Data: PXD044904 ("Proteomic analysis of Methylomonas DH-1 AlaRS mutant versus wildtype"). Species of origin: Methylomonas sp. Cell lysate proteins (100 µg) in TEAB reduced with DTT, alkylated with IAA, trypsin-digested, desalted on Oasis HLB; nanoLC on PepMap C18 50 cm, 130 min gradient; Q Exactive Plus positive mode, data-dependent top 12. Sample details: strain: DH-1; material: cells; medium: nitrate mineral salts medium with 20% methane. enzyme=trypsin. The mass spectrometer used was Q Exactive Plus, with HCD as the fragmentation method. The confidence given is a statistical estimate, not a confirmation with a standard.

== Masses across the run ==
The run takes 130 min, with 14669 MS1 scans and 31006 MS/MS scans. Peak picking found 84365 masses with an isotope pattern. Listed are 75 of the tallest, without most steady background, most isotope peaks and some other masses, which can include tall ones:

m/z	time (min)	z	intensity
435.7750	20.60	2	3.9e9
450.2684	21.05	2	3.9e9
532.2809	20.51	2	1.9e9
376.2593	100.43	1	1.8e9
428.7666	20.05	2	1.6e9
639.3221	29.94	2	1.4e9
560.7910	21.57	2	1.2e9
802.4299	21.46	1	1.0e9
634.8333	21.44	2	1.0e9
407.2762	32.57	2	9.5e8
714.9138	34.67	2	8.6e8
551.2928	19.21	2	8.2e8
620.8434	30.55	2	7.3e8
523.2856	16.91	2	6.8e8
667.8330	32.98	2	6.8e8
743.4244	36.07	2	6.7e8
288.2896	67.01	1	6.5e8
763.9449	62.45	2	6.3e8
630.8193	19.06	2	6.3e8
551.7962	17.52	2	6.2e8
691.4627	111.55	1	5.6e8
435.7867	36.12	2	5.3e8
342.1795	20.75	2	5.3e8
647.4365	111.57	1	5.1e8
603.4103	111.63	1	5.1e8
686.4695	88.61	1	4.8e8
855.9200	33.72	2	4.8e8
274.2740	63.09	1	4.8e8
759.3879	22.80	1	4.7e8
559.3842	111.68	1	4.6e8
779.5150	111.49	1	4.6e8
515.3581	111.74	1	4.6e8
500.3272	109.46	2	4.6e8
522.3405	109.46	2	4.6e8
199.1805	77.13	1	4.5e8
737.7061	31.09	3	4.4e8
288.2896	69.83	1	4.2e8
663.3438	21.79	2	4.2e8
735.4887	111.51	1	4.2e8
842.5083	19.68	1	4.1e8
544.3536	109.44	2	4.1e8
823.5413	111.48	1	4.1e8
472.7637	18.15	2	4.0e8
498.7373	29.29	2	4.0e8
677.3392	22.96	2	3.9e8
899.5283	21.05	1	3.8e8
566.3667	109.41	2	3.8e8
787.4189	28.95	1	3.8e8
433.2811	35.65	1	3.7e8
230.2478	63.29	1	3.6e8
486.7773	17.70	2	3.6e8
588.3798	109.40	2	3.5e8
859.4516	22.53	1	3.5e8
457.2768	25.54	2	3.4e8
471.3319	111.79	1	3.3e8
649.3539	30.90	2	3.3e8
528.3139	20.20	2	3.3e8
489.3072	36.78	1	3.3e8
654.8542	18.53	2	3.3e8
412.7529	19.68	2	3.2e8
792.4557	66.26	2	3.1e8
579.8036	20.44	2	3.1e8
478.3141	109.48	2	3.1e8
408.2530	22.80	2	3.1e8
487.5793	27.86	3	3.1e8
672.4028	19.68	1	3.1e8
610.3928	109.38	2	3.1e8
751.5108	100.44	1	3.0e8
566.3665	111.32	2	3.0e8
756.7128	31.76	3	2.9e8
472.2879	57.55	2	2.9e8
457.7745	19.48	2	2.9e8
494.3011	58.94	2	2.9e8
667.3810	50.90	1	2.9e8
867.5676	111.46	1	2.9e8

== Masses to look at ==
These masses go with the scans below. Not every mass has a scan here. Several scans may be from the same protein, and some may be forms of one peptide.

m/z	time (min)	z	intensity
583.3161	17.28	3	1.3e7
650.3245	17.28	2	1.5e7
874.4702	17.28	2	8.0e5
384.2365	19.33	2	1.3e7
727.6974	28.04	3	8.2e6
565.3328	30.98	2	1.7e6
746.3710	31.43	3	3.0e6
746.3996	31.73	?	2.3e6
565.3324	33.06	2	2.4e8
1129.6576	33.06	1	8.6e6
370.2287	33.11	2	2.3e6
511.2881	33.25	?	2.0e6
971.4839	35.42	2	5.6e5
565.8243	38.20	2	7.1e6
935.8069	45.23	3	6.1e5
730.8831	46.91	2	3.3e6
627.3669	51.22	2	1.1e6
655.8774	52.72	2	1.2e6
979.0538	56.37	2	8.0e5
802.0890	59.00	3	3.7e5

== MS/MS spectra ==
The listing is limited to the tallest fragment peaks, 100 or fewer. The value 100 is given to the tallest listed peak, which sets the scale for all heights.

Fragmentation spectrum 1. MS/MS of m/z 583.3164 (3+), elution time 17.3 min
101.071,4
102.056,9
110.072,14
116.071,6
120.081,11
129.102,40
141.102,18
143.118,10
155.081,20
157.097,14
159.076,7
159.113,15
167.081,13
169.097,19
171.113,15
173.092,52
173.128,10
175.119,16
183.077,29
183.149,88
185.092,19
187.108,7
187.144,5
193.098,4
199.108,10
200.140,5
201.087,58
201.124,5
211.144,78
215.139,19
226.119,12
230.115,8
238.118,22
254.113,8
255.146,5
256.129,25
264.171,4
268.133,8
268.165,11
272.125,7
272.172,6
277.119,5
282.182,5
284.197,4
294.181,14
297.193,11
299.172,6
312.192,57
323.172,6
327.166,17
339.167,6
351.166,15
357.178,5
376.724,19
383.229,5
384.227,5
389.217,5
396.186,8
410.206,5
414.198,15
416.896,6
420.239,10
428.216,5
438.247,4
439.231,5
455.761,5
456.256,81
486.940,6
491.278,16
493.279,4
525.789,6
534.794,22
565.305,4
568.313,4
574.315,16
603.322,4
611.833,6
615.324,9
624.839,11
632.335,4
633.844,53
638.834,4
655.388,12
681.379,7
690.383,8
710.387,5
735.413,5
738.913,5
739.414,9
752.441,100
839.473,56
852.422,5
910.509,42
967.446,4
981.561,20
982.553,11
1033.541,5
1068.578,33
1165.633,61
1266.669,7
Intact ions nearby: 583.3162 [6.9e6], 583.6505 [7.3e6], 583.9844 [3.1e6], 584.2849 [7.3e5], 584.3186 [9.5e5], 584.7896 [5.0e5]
Fragment ions: 175.119 y1, 272.172 y2, 456.256 y4, 655.388 y6, 752.441 y7, 376.724 y7++, 839.473 y8, 420.239 y8++, 910.509 y9, 455.761 y9++, 491.278 y10++, 1068.578 y11, 534.794 y11++, 1165.633 y12, 1266.669 y13, 633.844 y13++, 690.383 y14++, 738.913 y15++, 201.087 b2, 272.125 b3, 255.146 y2-NH3, 438.247 y4-H2O, 439.231 y4-NH3, 735.413 y7-NH3, 525.789 y11-H2O++, 574.315 y12-H2O++, 624.839 y13-H2O++, 681.379 y14-H2O++, 183.077 b2-H2O, 254.113 b3-H2O, 351.166 b4-H2O, 102.056 a1, 173.092 a2, 141.102 internal AP-CO, 157.097 internal PS-CO, 159.076 internal SA, 167.081 internal PS-H2O, 169.097 internal AP, 171.113 internal TP-CO, 183.149 internal PL-CO, 185.092 internal PS, 187.144 internal LT-CO, 199.108 internal TP, 200.140 internal AK, 211.144 internal PL, 215.139 internal LT, 230.115 internal SAA, 238.118 internal PSA-H2O, 256.129 internal PSA, 282.182 internal APL, 294.181 internal PLT-H2O, 297.193 internal PAK, 312.192 internal PLT, 327.166 internal PSAA, 357.178 internal TPSA, 383.229 internal APLT, 384.227 internal SPAK, 414.198 internal PSAAS
Top hit: EAAPLTPSAASPAKPSPR (confident, 99%)
From: Sporulation protein (A1356_02165, A0A291IK80, Methylomonas koyamae)

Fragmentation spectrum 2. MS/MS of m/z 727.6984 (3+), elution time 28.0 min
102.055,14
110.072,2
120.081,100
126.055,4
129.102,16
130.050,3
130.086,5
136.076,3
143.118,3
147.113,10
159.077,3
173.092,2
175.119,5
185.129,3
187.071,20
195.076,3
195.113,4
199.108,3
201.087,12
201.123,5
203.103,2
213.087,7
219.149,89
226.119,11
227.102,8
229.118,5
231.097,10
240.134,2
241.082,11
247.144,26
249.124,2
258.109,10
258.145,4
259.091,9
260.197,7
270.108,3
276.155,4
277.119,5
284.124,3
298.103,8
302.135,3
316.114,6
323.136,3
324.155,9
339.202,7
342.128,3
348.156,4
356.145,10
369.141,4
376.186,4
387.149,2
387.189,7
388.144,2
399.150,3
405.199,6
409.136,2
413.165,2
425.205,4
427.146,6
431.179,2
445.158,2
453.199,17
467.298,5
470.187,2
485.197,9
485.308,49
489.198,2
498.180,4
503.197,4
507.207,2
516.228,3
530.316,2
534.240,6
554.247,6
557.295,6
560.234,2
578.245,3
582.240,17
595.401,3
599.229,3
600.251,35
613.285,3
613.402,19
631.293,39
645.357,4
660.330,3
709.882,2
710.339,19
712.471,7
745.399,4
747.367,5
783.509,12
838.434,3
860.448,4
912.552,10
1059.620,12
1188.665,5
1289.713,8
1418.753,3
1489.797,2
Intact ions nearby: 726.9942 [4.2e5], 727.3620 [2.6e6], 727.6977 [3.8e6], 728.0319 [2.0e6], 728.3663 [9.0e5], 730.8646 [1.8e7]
Fragment ions: 147.113 y1, 260.197 y2, 485.308 y4, 613.402 y5, 712.471 y6, 783.509 y7, 912.552 y8, 1059.620 y9, 530.316 y9++, 1188.665 y10, 1289.713 y11, 645.357 y11++, 1418.753 y12, 709.882 y12++, 1489.797 y13, 745.399 y13++, 838.434 y15++, 247.144 b2, 376.186 b3, 129.102 y1-H2O, 130.086 y1-NH3, 467.298 y4-H2O, 219.149 a2, 159.077 internal EG-CO, 173.092 internal EA-CO, 187.071 internal EG, 201.087 internal EA, 201.123 internal VE-CO, 203.103 internal ET-CO, 213.087 internal ET-H2O, 226.119 internal PQ, 229.118 internal VE, 231.097 internal ET, 241.082 internal EE-H2O, 249.124 internal EF-CO, 258.109 internal GEA, 259.091 internal EE, 277.119 internal EF, 284.124 internal AET-H2O, 298.103 internal EEG-H2O, 302.135 internal AET, 316.114 internal EEG, 339.202 internal PQI, 348.156 internal FEA, 387.149 internal EGEA, 431.179 internal EAET, 445.158 internal EEGE, 507.207 internal ETEF, 102.055 imm E, 120.081 imm F
Top hit: FVEEGEAETEFEAVKPQIK isolated at M+1 (confident, 99%)
From: Sporulation protein (A1356_02165, A0A291IK80, Methylomonas koyamae)

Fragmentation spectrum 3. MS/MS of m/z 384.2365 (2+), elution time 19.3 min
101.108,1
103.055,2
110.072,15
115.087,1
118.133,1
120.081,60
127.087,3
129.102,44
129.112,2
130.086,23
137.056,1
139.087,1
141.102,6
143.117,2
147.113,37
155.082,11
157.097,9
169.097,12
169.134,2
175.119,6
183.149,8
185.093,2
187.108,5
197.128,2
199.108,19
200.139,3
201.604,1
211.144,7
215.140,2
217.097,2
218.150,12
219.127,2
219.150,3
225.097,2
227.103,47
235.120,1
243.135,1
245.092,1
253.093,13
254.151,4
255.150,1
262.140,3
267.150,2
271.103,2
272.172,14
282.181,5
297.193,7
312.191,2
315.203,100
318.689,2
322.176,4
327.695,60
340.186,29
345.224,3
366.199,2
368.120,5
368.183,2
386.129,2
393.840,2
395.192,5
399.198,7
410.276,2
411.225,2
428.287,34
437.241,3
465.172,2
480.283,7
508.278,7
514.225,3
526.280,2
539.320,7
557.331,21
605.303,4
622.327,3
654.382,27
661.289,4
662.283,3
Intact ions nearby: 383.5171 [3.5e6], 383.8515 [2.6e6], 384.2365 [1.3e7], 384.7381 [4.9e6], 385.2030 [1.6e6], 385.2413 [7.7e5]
Fragment ions: 147.113 y1, 218.150 y2, 315.203 y3, 428.287 y4, 557.331 y5, 654.382 y6, 327.695 y6++, 211.144 b2, 340.186 b3, 129.102 y1-H2O, 130.086 y1-NH3, 200.139 y2-H2O, 297.193 y3-H2O, 410.276 y4-H2O, 539.320 y5-H2O, 318.689 y6-H2O++, 322.176 b3-H2O, 183.149 a2, 312.191 a3, 141.102 internal PA-CO, 169.097 internal PA, 199.108 internal PE-CO, 215.140 internal EL-CO, 227.103 internal PE, 243.135 internal EL, 282.181 internal LPA, 411.225 internal ELPA, 437.241 internal PELP, 508.278 internal PELPA, 101.108 imm K
Top hit: IPELPAK (confident, 99%)
From: Sporulation protein (A1356_02165, A0A291IK80, Methylomonas koyamae)

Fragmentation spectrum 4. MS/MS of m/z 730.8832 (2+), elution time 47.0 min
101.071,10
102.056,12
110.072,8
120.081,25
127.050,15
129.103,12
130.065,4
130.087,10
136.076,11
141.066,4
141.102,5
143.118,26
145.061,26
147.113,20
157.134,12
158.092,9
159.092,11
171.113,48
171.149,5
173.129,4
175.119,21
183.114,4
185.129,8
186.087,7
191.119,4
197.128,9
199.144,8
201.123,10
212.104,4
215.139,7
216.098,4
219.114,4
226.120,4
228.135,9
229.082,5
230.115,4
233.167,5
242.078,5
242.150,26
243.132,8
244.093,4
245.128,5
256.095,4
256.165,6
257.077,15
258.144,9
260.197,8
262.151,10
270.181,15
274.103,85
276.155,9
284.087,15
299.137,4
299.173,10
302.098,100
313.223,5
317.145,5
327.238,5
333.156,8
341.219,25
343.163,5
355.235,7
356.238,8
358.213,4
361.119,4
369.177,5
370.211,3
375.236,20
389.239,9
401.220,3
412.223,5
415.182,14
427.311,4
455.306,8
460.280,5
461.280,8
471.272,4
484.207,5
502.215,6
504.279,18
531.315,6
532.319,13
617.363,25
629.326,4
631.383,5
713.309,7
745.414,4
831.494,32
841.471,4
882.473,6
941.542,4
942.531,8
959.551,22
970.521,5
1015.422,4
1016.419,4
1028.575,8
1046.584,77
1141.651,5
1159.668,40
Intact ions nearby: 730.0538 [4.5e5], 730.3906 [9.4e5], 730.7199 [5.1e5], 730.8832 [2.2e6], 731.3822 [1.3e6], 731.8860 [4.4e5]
Fragment ions: 175.119 y1, 262.151 y2, 375.236 y3, 504.279 y4, 617.363 y5, 831.494 y7, 959.551 y8, 1046.584 y9, 1159.668 y10, 302.098 b2, 415.182 b3, 502.215 b4, 158.092 y1-NH3, 245.128 y2-NH3, 941.542 y8-H2O, 942.531 y8-NH3, 471.272 y8-H2O++, 1028.575 y9-H2O, 1141.651 y10-H2O, 284.087 b2-H2O, 484.207 b4-H2O, 713.309 b6-H2O, 145.061 a1, 274.103 a2, 173.129 internal LS-CO, 183.114 internal LS-H2O, 197.128 internal TL-H2O, 201.123 internal LS, 212.104 internal QT-H2O, 215.139 internal TL, 216.098 internal SQ, 230.115 internal QT, 243.132 internal EL, 299.137 internal SQT-H2O, 317.145 internal SQT, 101.071 imm Q, 102.056 imm E
Top hit: [Carbamidomethyl]-DELSQTLLELSR (tentative, 45%); DE[Carbamidomethyl]LSQTLLELSR (doubtful, 15%); D[Carbamidomethyl]ELSQTLLELSR (doubtful, 10%)
The doubt is over which residue is modified.
From: Large ribosomal subunit protein uL29 (rpmC, A0A177NZD1, Methylomonas koyamae), if the peptide is right

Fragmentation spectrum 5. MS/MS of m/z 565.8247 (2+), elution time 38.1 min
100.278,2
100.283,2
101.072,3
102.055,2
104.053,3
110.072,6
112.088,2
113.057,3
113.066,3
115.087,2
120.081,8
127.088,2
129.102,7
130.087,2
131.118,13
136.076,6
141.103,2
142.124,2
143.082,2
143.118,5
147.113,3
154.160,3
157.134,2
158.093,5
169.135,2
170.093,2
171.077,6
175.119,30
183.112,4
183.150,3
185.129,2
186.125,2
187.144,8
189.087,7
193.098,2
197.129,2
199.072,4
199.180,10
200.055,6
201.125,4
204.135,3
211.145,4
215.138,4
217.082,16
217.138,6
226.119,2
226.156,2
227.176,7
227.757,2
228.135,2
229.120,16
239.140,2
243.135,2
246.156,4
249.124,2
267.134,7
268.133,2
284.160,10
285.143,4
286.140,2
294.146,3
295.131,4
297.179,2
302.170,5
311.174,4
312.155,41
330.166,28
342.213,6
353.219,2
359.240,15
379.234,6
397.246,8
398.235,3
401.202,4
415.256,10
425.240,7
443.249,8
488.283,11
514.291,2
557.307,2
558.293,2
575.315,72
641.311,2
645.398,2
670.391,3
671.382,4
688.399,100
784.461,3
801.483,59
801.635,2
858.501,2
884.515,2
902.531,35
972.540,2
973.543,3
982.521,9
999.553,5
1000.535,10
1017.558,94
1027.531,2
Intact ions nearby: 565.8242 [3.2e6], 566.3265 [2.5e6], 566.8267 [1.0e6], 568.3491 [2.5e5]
Fragment ions: 175.119 y1, 246.156 y2, 359.240 y3, 488.283 y4, 575.315 y5, 688.399 y6, 801.483 y7, 902.531 y8, 1017.558 y9, 229.120 b2, 330.166 b3, 443.249 b4, 158.093 y1-NH3, 342.213 y3-NH3, 558.293 y5-NH3, 670.391 y6-H2O, 784.461 y7-NH3, 884.515 y8-H2O, 999.553 y9-H2O, 1000.535 y9-NH3, 312.155 b3-H2O, 425.240 b4-H2O, 201.125 a2, 302.170 a3, 415.256 a4, 557.307 precursor-NH3++, 157.134 internal LA-CO, 185.129 internal LA, 187.144 internal TI-CO, 189.087 internal N[Deamidated]T-CO, 197.129 internal TI-H2O, 199.072 internal N[Deamidated]T-H2O, 199.180 internal IL-CO, 215.138 internal TI, 217.082 internal N[Deamidated]T, 227.176 internal IL, 243.135 internal EL, 401.202 internal SELA, 102.055 imm E, 112.088 imm R-NH3
Top hit: IN[Deamidated]TILSELAR (confident, 99%)
From: Large ribosomal subunit protein uL29 (rpmC, A0A177NZD1, Methylomonas koyamae)

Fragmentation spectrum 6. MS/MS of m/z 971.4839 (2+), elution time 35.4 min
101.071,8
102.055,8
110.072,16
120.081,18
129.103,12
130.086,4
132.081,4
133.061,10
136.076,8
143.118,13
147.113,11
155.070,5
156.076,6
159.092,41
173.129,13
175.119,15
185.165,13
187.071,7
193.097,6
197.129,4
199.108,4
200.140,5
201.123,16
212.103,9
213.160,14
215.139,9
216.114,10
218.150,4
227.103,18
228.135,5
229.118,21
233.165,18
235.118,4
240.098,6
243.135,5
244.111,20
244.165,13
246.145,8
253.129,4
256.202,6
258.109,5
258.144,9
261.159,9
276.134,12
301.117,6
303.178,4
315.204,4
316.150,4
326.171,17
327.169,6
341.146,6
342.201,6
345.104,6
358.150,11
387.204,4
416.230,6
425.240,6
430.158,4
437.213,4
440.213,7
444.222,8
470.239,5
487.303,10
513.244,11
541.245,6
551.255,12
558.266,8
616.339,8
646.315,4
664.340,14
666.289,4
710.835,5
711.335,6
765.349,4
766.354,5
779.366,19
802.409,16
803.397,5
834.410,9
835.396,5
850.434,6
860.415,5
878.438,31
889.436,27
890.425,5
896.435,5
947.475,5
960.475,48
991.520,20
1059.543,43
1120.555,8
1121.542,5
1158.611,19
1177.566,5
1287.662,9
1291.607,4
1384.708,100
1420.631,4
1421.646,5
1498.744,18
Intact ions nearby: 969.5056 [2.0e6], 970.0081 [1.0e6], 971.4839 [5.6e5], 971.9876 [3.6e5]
Fragment ions: 175.119 y1, 303.178 y2, 487.303 y4, 616.339 y5, 802.409 y7, 889.436 y8, 960.475 y9, 1059.543 y10, 1158.611 y11, 1287.662 y12, 1384.708 y13, 1498.744 y14, 201.123 b2, 258.144 b3, 444.222 b4, 558.266 b5, 834.410 y15-NH3++, 541.245 b5-NH3, 766.354 b7-H2O, 173.129 a2, 416.230 a4, 326.171 internal PEV, 341.146 internal NPE, 358.150 internal GWN, 425.240 internal PEVV, 440.213 internal NPEV, 101.071 imm Q, 102.055 imm E, 159.092 imm W
Top hit: SLGWNPEVVASGEEAIQR (confident, 99%)
From: histidine kinase (A1507_11455, A0A177NFG9, Methylomonas koyamae)

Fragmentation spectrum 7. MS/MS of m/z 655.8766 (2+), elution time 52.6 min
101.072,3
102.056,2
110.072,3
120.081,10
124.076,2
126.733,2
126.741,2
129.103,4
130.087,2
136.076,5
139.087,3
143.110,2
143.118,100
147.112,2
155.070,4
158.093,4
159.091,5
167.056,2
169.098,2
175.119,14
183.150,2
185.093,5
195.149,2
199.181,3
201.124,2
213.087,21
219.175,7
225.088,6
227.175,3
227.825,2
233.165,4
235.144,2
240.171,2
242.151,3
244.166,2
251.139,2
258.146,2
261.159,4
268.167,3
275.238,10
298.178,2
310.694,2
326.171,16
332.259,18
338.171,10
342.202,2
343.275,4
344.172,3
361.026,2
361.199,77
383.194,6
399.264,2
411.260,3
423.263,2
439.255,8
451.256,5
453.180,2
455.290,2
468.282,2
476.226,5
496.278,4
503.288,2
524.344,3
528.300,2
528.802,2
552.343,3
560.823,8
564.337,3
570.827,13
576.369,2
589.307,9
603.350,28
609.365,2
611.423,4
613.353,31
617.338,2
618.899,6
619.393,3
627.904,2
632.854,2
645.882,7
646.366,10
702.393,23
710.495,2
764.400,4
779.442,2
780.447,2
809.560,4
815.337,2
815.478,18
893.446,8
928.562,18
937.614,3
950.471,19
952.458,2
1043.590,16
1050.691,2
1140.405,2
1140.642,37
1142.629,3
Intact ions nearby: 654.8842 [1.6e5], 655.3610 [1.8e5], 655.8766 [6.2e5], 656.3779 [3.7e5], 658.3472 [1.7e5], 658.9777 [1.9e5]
Fragment ions: 175.119 y1, 361.199 y2, 476.226 y3, 589.307 y4, 702.393 y5, 815.478 y6, 928.562 y7, 1043.590 y8, 1140.642 y9, 570.827 y9++, 268.167 b2, 383.194 b3, 496.278 b4, 609.365 b5, 158.093 y1-NH3, 344.172 y2-NH3, 143.118 a1, 240.171 a2, 468.282 a4, 185.093 internal PD-CO, 199.181 internal IL-CO, 213.087 internal PD, 227.175 internal IL, 326.171 internal PDI, 342.202 internal DIL, 439.255 internal PDIL, 455.290 internal DILL, 552.343 internal PDILL, 159.091 imm W
Top hit: [Carbamidomethyl]-LPDILLLDWR (fairly confident, 90%)
From: histidine kinase (A1507_11455, A0A177NFG9, Methylomonas koyamae)

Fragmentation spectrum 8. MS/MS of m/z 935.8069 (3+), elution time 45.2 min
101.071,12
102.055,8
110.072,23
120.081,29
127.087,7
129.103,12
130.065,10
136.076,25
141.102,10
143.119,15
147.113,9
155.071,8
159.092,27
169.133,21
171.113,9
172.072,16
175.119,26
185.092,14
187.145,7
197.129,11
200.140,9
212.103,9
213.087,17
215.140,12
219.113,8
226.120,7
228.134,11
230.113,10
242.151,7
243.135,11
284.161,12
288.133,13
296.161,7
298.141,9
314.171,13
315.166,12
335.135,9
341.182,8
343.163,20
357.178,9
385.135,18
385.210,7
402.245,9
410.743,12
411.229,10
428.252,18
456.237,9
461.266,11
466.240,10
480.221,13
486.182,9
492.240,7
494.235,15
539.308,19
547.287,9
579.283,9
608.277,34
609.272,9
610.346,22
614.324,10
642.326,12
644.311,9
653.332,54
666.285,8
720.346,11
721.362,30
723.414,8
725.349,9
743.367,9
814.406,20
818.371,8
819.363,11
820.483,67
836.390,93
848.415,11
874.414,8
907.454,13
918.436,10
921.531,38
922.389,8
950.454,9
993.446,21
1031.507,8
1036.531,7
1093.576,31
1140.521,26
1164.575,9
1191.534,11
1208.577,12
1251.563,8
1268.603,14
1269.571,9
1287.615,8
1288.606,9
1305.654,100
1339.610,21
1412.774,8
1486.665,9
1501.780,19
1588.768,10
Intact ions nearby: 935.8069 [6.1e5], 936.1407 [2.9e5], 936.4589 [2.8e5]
Fragment ions: 175.119 y1, 402.245 y3, 539.308 y4, 610.346 y5, 723.414 y6, 820.483 y7, 410.743 y7++, 921.531 y8, 461.266 y8++, 1093.576 y10, 547.287 y10++, 1305.654 y12, 653.332 y12++, 1501.780 y14, 1031.507 y19++, 171.113 b2, 343.163 b4, 456.237 b5, 642.326 b6, 743.367 b7, 1288.606 y12-NH3, 725.349 b7-H2O, 143.119 a2, 315.166 a4, 428.252 a5, 284.161 internal VSP, 385.135 internal PDGD, 486.182 internal PDGDT, 110.072 imm H, 159.092 imm W
Top hit: LGDGLWTWTSVSPVPDGDTPLAHNIR isolated at M+1 (confident, 99%)
From: histidine kinase (A1507_11455, A0A177NFG9, Methylomonas koyamae)

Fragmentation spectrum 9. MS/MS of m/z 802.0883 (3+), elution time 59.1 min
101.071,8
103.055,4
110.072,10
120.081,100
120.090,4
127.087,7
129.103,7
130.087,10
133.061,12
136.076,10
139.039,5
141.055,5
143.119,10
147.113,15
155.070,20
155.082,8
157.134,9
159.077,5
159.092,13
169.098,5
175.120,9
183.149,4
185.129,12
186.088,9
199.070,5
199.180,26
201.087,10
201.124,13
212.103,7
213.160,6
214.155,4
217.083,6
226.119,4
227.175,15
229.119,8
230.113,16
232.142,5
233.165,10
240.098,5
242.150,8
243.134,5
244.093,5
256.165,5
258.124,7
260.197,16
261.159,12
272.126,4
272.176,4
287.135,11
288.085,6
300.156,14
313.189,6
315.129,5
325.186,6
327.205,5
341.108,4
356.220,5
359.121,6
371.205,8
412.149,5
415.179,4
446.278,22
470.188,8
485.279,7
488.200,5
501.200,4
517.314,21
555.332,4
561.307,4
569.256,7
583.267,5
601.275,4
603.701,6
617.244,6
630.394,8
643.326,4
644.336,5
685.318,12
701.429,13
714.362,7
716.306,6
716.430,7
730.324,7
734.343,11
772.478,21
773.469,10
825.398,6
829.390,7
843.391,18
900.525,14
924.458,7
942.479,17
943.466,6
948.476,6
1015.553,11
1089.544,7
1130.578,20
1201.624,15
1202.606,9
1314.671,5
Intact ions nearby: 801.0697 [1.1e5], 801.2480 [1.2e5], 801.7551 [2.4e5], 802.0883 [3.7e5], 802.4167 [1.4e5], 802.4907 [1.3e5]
Fragment ions: 147.113 y1, 260.197 y2, 446.278 y3, 517.314 y4, 630.394 y5, 701.429 y6, 772.478 y7, 900.525 y9, 1015.553 y10, 1130.578 y11, 1201.624 y12, 227.175 b2, 356.220 b3, 643.326 b6, 714.362 b7, 942.479 b9, 1089.544 b10, 129.103 y1-H2O, 130.087 y1-NH3, 825.398 b8-H2O, 924.458 b9-H2O, 199.180 a2, 157.134 internal LA-CO, 185.129 internal LA, 199.070 internal ES-H2O, 201.087 internal EA, 201.124 internal EV-CO, 217.083 internal ES, 229.119 internal EV, 233.165 internal FL-CO, 243.134 internal LE, 244.093 internal DGA, 256.165 internal AAL, 258.124 internal AW, 261.159 internal FL, 272.126 internal EAA, 288.085 internal DDG, 300.156 internal AEV, 315.129 internal DGAA, 359.121 internal ADDG, 371.205 internal LAW, 415.179 internal LADD, 120.081 imm F, 159.092 imm W
Top hit: ILESEAAEVFLADDGAAALAWLK isolated at M+1 (confident, 99%)
From: histidine kinase (A1507_11455, A0A177NFG9, Methylomonas koyamae)

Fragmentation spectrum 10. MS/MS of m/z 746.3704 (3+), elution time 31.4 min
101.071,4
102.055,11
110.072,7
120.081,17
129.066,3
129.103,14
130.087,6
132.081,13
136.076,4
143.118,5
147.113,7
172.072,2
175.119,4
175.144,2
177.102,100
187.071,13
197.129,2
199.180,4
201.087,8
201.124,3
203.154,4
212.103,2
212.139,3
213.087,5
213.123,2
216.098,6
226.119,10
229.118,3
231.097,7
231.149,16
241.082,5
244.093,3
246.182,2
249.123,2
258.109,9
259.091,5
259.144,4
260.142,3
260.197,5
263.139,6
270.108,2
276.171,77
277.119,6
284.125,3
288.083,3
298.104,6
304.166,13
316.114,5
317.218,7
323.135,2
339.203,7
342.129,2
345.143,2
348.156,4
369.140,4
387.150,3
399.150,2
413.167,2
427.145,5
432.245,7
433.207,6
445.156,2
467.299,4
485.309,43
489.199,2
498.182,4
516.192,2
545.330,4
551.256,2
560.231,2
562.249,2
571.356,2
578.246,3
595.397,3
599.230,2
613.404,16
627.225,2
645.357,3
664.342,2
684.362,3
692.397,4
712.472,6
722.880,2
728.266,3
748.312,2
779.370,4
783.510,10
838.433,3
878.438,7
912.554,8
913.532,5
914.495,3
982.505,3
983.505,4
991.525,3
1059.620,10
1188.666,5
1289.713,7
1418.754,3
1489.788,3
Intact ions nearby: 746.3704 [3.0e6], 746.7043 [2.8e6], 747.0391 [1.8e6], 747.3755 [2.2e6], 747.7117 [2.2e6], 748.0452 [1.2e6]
Fragment ions: 147.113 y1, 260.197 y2, 485.309 y4, 613.404 y5, 712.472 y6, 783.510 y7, 912.554 y8, 1059.620 y9, 1188.666 y10, 1289.713 y11, 645.357 y11++, 1418.754 y12, 1489.788 y13, 838.433 y15++, 304.166 b2, 433.207 b3, 562.249 b4, 748.312 b6, 129.103 y1-H2O, 130.087 y1-NH3, 467.299 y4-H2O, 177.102 a1, 276.171 a2, 187.071 internal EG, 201.087 internal EA, 201.124 internal VE-CO, 213.087 internal ET-H2O, 226.119 internal PQ, 229.118 internal VE, 231.097 internal ET, 241.082 internal EE-H2O, 249.123 internal EF-CO, 258.109 internal GEA, 259.091 internal EE, 277.119 internal EF, 298.104 internal EEG-H2O, 316.114 internal EEG, 339.203 internal PQI, 348.156 internal FEA, 387.150 internal EGEA, 445.156 internal EEGE, 101.071 imm Q, 102.055 imm E, 120.081 imm F
Top hit: [Carbamidomethyl]-FVEEGEAETEFEAVKPQIK (leaning, 70%)
From: Sporulation protein (A1356_02165, A0A291IK80, Methylomonas koyamae), if the peptide is right

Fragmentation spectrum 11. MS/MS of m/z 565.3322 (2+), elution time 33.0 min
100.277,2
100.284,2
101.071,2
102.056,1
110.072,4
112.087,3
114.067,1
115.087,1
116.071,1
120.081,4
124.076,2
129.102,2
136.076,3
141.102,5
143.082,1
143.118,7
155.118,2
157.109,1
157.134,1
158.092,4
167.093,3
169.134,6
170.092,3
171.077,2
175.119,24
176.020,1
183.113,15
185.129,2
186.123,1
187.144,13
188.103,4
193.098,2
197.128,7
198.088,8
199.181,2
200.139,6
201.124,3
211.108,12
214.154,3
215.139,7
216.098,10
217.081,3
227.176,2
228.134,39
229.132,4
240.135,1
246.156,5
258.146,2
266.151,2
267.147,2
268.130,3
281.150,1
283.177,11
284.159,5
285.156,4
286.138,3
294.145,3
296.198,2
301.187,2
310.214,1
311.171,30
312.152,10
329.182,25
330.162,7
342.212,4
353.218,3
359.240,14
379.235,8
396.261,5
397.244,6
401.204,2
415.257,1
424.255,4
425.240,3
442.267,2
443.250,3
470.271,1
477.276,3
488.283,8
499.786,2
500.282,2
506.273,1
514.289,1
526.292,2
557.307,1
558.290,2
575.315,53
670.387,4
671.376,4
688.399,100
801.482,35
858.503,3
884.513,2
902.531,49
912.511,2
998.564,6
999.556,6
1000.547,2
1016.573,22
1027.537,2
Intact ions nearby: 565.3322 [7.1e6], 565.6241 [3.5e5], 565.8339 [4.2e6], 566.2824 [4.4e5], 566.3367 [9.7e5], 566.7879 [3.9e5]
Compared with scan 5, this peptide measures about 0.99 Da lighter. Recurring here: that scan's y1, y2, y3, y4, y5, y6, y7 and y8. Moved by the same mass: that scan's b2 to 228.134, b3 to 329.182, b4 to 442.267, y9 to 1016.573.
Fragment ions: 175.119 y1, 246.156 y2, 359.240 y3, 488.283 y4, 575.315 y5, 688.399 y6, 801.482 y7, 902.531 y8, 1016.573 y9, 228.134 b2, 329.182 b3, 442.267 b4, 884.513 b8, 157.109 y1-H2O, 158.092 y1-NH3, 229.132 y2-NH3, 342.212 y3-NH3, 470.271 y4-H2O, 557.307 y5-H2O, 558.290 y5-NH3, 670.387 y6-H2O, 671.376 y6-NH3, 998.564 y9-H2O, 999.556 y9-NH3, 499.786 y9-H2O++, 500.282 y9-NH3++, 211.108 b2-NH3, 311.171 b3-H2O, 312.152 b3-NH3, 424.255 b4-H2O, 425.240 b4-NH3, 200.139 a2, 301.187 a3, 157.134 internal LA-CO, 183.113 internal LS-H2O, 185.129 internal LA, 187.144 internal TI-CO, 188.103 internal NT-CO, 197.128 internal TI-H2O, 198.088 internal NT-H2O, 199.181 internal IL-CO, 201.124 internal LS, 215.139 internal TI, 216.098 internal NT, 217.081 internal SE, 227.176 internal IL, 401.204 internal SELA, 415.257 internal TILS, 443.250 internal ILSE, 102.056 imm E, 112.087 imm R-NH3
Top hit: INTILSELAR (confident, 99%)
From: Large ribosomal subunit protein uL29 (rpmC, A0A177NZD1, Methylomonas koyamae)

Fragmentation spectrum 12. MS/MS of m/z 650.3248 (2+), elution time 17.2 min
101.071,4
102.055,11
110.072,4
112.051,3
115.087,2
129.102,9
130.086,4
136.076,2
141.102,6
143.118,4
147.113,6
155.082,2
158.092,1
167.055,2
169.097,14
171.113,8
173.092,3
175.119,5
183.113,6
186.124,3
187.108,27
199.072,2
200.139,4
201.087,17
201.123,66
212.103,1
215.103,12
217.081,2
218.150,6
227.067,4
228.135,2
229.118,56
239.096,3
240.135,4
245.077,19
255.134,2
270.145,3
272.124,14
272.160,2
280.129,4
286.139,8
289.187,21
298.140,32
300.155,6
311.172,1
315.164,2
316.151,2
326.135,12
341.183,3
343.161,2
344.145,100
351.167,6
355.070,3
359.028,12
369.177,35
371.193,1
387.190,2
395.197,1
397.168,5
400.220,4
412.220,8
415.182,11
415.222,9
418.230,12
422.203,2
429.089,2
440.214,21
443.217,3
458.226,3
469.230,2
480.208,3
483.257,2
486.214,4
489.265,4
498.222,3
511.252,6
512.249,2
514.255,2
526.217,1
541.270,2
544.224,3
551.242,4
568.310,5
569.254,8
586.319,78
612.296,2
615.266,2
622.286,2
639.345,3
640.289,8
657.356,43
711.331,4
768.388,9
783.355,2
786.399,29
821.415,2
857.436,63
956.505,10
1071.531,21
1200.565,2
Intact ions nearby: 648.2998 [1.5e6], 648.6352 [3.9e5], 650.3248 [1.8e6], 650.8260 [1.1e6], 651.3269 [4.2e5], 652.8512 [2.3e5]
Fragment ions: 147.113 y1, 218.150 y2, 289.187 y3, 418.230 y4, 489.265 y5, 586.319 y6, 657.356 y7, 786.399 y8, 857.436 y9, 956.505 y10, 1071.531 y11, 1200.565 y12, 229.118 b2, 344.145 b3, 443.217 b4, 514.255 b5, 129.102 y1-H2O, 130.086 y1-NH3, 200.139 y2-H2O, 272.160 y3-NH3, 400.220 y4-H2O, 568.310 y6-H2O, 639.345 y7-H2O, 768.388 y8-H2O, 326.135 b3-H2O, 201.123 a2, 316.151 a3, 415.222 a4, 141.102 internal AP-CO, 143.118 internal VA-CO, 169.097 internal AP, 171.113 internal VA, 173.092 internal AE-CO, 187.108 internal DV-CO, 201.087 internal AE, 215.103 internal DV, 217.081 internal ED-CO, 227.067 internal ED-H2O, 240.135 internal APA, 245.077 internal ED, 272.124 internal AEA, 280.129 internal EAP-H2O, 286.139 internal DVA, 298.140 internal EAP, 300.155 internal VAE, 343.161 internal AEAA, 369.177 internal AEAP, 371.193 internal VAEA, 415.182 internal EDVA, 440.214 internal PAEAA, 102.055 imm E
Top hit: VEDVAEAPAEAAK (confident, 99%)
From: Sporulation protein (A1356_02165, A0A291IK80, Methylomonas koyamae)

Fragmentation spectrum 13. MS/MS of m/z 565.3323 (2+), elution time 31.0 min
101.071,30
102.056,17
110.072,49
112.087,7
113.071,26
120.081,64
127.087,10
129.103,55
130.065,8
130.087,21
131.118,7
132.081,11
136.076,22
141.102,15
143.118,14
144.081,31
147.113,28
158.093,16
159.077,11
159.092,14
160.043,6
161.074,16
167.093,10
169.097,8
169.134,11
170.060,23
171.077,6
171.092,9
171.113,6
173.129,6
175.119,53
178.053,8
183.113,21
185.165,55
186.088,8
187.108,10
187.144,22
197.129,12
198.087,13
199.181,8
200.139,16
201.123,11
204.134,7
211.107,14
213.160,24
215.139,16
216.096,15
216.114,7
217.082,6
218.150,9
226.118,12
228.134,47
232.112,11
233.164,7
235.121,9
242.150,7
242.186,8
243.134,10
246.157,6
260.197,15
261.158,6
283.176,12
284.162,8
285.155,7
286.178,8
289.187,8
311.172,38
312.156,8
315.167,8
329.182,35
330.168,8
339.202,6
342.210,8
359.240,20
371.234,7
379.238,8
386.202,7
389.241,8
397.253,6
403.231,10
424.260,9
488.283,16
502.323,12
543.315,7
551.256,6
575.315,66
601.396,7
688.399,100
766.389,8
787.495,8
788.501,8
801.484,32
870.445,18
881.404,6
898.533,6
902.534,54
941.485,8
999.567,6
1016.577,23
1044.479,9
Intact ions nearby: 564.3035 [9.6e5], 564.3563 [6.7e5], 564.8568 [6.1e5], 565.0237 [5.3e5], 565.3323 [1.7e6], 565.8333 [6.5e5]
Same precursor as scan 11, but 2 min earlier. The peaks in common include scan 11's y2, y3, y4, y5, y6, y7, y8 and y9.
Fragment ions: 175.119 y1, 246.157 y2, 359.240 y3, 488.283 y4, 575.315 y5, 688.399 y6, 801.484 y7, 902.534 y8, 1016.577 y9, 228.134 b2, 329.182 b3, 158.093 y1-NH3, 342.210 y3-NH3, 211.107 b2-NH3, 311.172 b3-H2O, 312.156 b3-NH3, 424.260 b4-H2O, 200.139 a2, 330.168 internal LSE, 102.056 imm E, 112.087 imm R-NH3
Top hit: INTILSELAR (confident, 99%)
From: Large ribosomal subunit protein uL29 (rpmC, A0A177NZD1, Methylomonas koyamae)

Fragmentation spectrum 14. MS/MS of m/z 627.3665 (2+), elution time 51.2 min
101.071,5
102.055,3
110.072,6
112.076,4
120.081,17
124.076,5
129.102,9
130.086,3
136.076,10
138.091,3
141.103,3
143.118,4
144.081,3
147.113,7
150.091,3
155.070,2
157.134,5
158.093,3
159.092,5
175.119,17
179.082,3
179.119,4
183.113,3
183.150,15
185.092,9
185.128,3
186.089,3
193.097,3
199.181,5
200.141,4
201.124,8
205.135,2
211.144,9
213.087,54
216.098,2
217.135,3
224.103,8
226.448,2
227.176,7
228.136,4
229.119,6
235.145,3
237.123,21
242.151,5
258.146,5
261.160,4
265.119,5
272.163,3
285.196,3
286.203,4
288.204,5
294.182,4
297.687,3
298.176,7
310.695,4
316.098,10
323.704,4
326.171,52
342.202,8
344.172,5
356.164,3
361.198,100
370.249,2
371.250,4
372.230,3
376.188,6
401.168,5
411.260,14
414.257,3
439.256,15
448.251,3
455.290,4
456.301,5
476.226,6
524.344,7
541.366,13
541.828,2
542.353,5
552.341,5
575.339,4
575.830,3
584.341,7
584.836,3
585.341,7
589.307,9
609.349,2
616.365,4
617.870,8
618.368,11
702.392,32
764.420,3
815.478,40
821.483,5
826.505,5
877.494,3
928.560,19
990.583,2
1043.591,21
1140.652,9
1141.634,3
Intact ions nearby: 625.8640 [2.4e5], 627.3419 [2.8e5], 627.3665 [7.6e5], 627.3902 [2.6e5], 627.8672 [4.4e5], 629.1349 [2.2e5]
Against scan 7, the neutral mass is about 57.02 Da lighter. Recurring here: that scan's y2, y3, y4, y5, y6, y7, y8 and y9. Moved by the same mass: that scan's b2 to 211.144, b3 to 326.171, b4 to 439.256, b5 to 552.341.
Fragment ions: 175.119 y1, 361.198 y2, 476.226 y3, 589.307 y4, 702.392 y5, 815.478 y6, 928.560 y7, 1043.591 y8, 1140.652 y9, 211.144 b2, 326.171 b3, 439.256 b4, 552.341 b5, 158.093 y1-NH3, 344.172 y2-NH3, 183.150 a2, 298.176 a3, 411.260 a4, 524.344 a5, 618.368 precursor-H2O++, 185.092 internal PD-CO, 199.181 internal IL-CO, 201.124 internal DI-CO, 213.087 internal PD, 227.176 internal IL, 229.119 internal DI, 342.202 internal DIL, 455.290 internal DILL, 159.092 imm W
Top hit: LPDILLLDWR (fairly confident, 95%)
From: histidine kinase (A1507_11455, A0A177NFG9, Methylomonas koyamae)

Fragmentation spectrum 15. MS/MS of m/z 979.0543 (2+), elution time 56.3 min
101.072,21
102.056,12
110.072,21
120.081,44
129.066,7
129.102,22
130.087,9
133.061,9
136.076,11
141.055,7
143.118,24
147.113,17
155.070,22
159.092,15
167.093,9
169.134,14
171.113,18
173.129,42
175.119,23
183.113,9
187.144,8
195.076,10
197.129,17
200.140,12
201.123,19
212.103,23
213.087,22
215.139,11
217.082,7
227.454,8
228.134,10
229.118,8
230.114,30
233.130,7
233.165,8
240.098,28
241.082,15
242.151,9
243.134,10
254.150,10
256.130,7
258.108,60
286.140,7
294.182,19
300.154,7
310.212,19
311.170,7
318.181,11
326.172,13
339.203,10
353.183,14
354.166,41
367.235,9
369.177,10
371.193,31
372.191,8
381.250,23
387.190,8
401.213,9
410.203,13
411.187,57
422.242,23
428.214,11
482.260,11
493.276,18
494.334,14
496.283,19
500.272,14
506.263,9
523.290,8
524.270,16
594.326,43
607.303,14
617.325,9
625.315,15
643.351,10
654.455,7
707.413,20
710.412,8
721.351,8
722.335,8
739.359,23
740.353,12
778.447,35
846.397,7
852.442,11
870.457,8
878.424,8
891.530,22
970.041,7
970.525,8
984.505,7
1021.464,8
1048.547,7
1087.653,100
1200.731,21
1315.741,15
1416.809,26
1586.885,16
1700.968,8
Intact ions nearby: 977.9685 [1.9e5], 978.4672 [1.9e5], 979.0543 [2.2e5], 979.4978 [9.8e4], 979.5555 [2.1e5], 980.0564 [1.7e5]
Fragment ions: 147.113 y1, 294.182 y2, 422.242 y4, 493.276 y5, 594.326 y6, 707.413 y7, 778.447 y8, 891.530 y9, 1087.653 y11, 1200.731 y12, 1416.809 y14, 258.108 b2, 371.193 b3, 428.214 b4, 870.457 b8, 129.102 y1-H2O, 130.087 y1-NH3, 240.098 b2-H2O, 241.082 b2-NH3, 353.183 b3-H2O, 354.166 b3-NH3, 410.203 b4-H2O, 411.187 b4-NH3, 523.290 b5-H2O, 524.270 b5-NH3, 625.315 b6-NH3, 739.359 b7-H2O, 740.353 b7-NH3, 852.442 b8-H2O, 101.072 a1, 230.114 a2, 970.041 precursor-H2O++, 129.066 internal AG, 143.118 internal LG-CO, 169.134 internal PV-CO, 171.113 internal LG, 187.144 internal LT-CO, 197.129 internal PV, 201.123 internal DL-CO, 215.139 internal LT, 217.082 internal TD, 229.118 internal DL, 243.134 internal EL, 300.154 internal ELG, 310.212 internal LPV, 326.172 internal DLP, 381.250 internal PVIA, 387.190 internal GLTD, 494.334 internal PVIAL, 102.056 imm E, 120.081 imm F
Top hit: QELGLTDLPVIALTAGAFK (confident, 99%)
From: histidine kinase (A1507_11455, A0A177NFG9, Methylomonas koyamae)

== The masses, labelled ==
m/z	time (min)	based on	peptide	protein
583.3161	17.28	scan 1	EAAPLTPSAASPAKPSPR	Sporulation protein (A0A291IK80)
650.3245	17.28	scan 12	VEDVAEAPAEAAK	Sporulation protein (A0A291IK80)
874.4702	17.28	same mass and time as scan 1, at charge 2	EAAPLTPSAASPAKPSPR	Sporulation protein (A0A291IK80)
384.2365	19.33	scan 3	IPELPAK	Sporulation protein (A0A291IK80)
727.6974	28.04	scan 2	FVEEGEAETEFEAVKPQIK isolated at M+1	Sporulation protein (A0A291IK80)
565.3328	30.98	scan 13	INTILSELAR	rpmC
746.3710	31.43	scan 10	[Carbamidomethyl]-FVEEGEAETEFEAVKPQIK (uncertain)	Sporulation protein (A0A291IK80), if the peptide is right
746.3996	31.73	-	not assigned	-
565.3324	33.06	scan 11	INTILSELAR	rpmC
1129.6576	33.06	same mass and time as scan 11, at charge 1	INTILSELAR	rpmC
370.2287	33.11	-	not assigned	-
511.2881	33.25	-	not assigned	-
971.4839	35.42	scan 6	SLGWNPEVVASGEEAIQR	histidine kinase (A0A177NFG9)
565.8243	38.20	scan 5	IN[Deamidated]TILSELAR	rpmC
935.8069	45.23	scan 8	LGDGLWTWTSVSPVPDGDTPLAHNIR isolated at M+1	histidine kinase (A0A177NFG9)
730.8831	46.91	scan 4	[Carbamidomethyl]-DELSQTLLELSR (only a guess)	rpmC, if the peptide is right
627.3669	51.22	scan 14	LPDILLLDWR	histidine kinase (A0A177NFG9)
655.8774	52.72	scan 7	[Carbamidomethyl]-LPDILLLDWR	histidine kinase (A0A177NFG9)
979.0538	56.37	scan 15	QELGLTDLPVIALTAGAFK	histidine kinase (A0A177NFG9)
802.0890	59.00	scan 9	ILESEAAEVFLADDGAAALAWLK isolated at M+1	histidine kinase (A0A177NFG9)

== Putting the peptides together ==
- Scans 1, 2, 3 and 12: 4 peptides of Sporulation protein (A1356_02165, A0A291IK80, Methylomonas koyamae). These scans cover residues 43-49, 62-74, 79-97 and 102-119 of its 269 residues. Scan 10 may belong here too.
- Scans 6, 7, 8, 9, 14 and 15: 5 peptides of histidine kinase (A1507_11455, A0A177NFG9, Methylomonas koyamae). These scans cover residues 285-310, 799-816, 827-836, 944-966 and 995-1013 of its 1263 residues.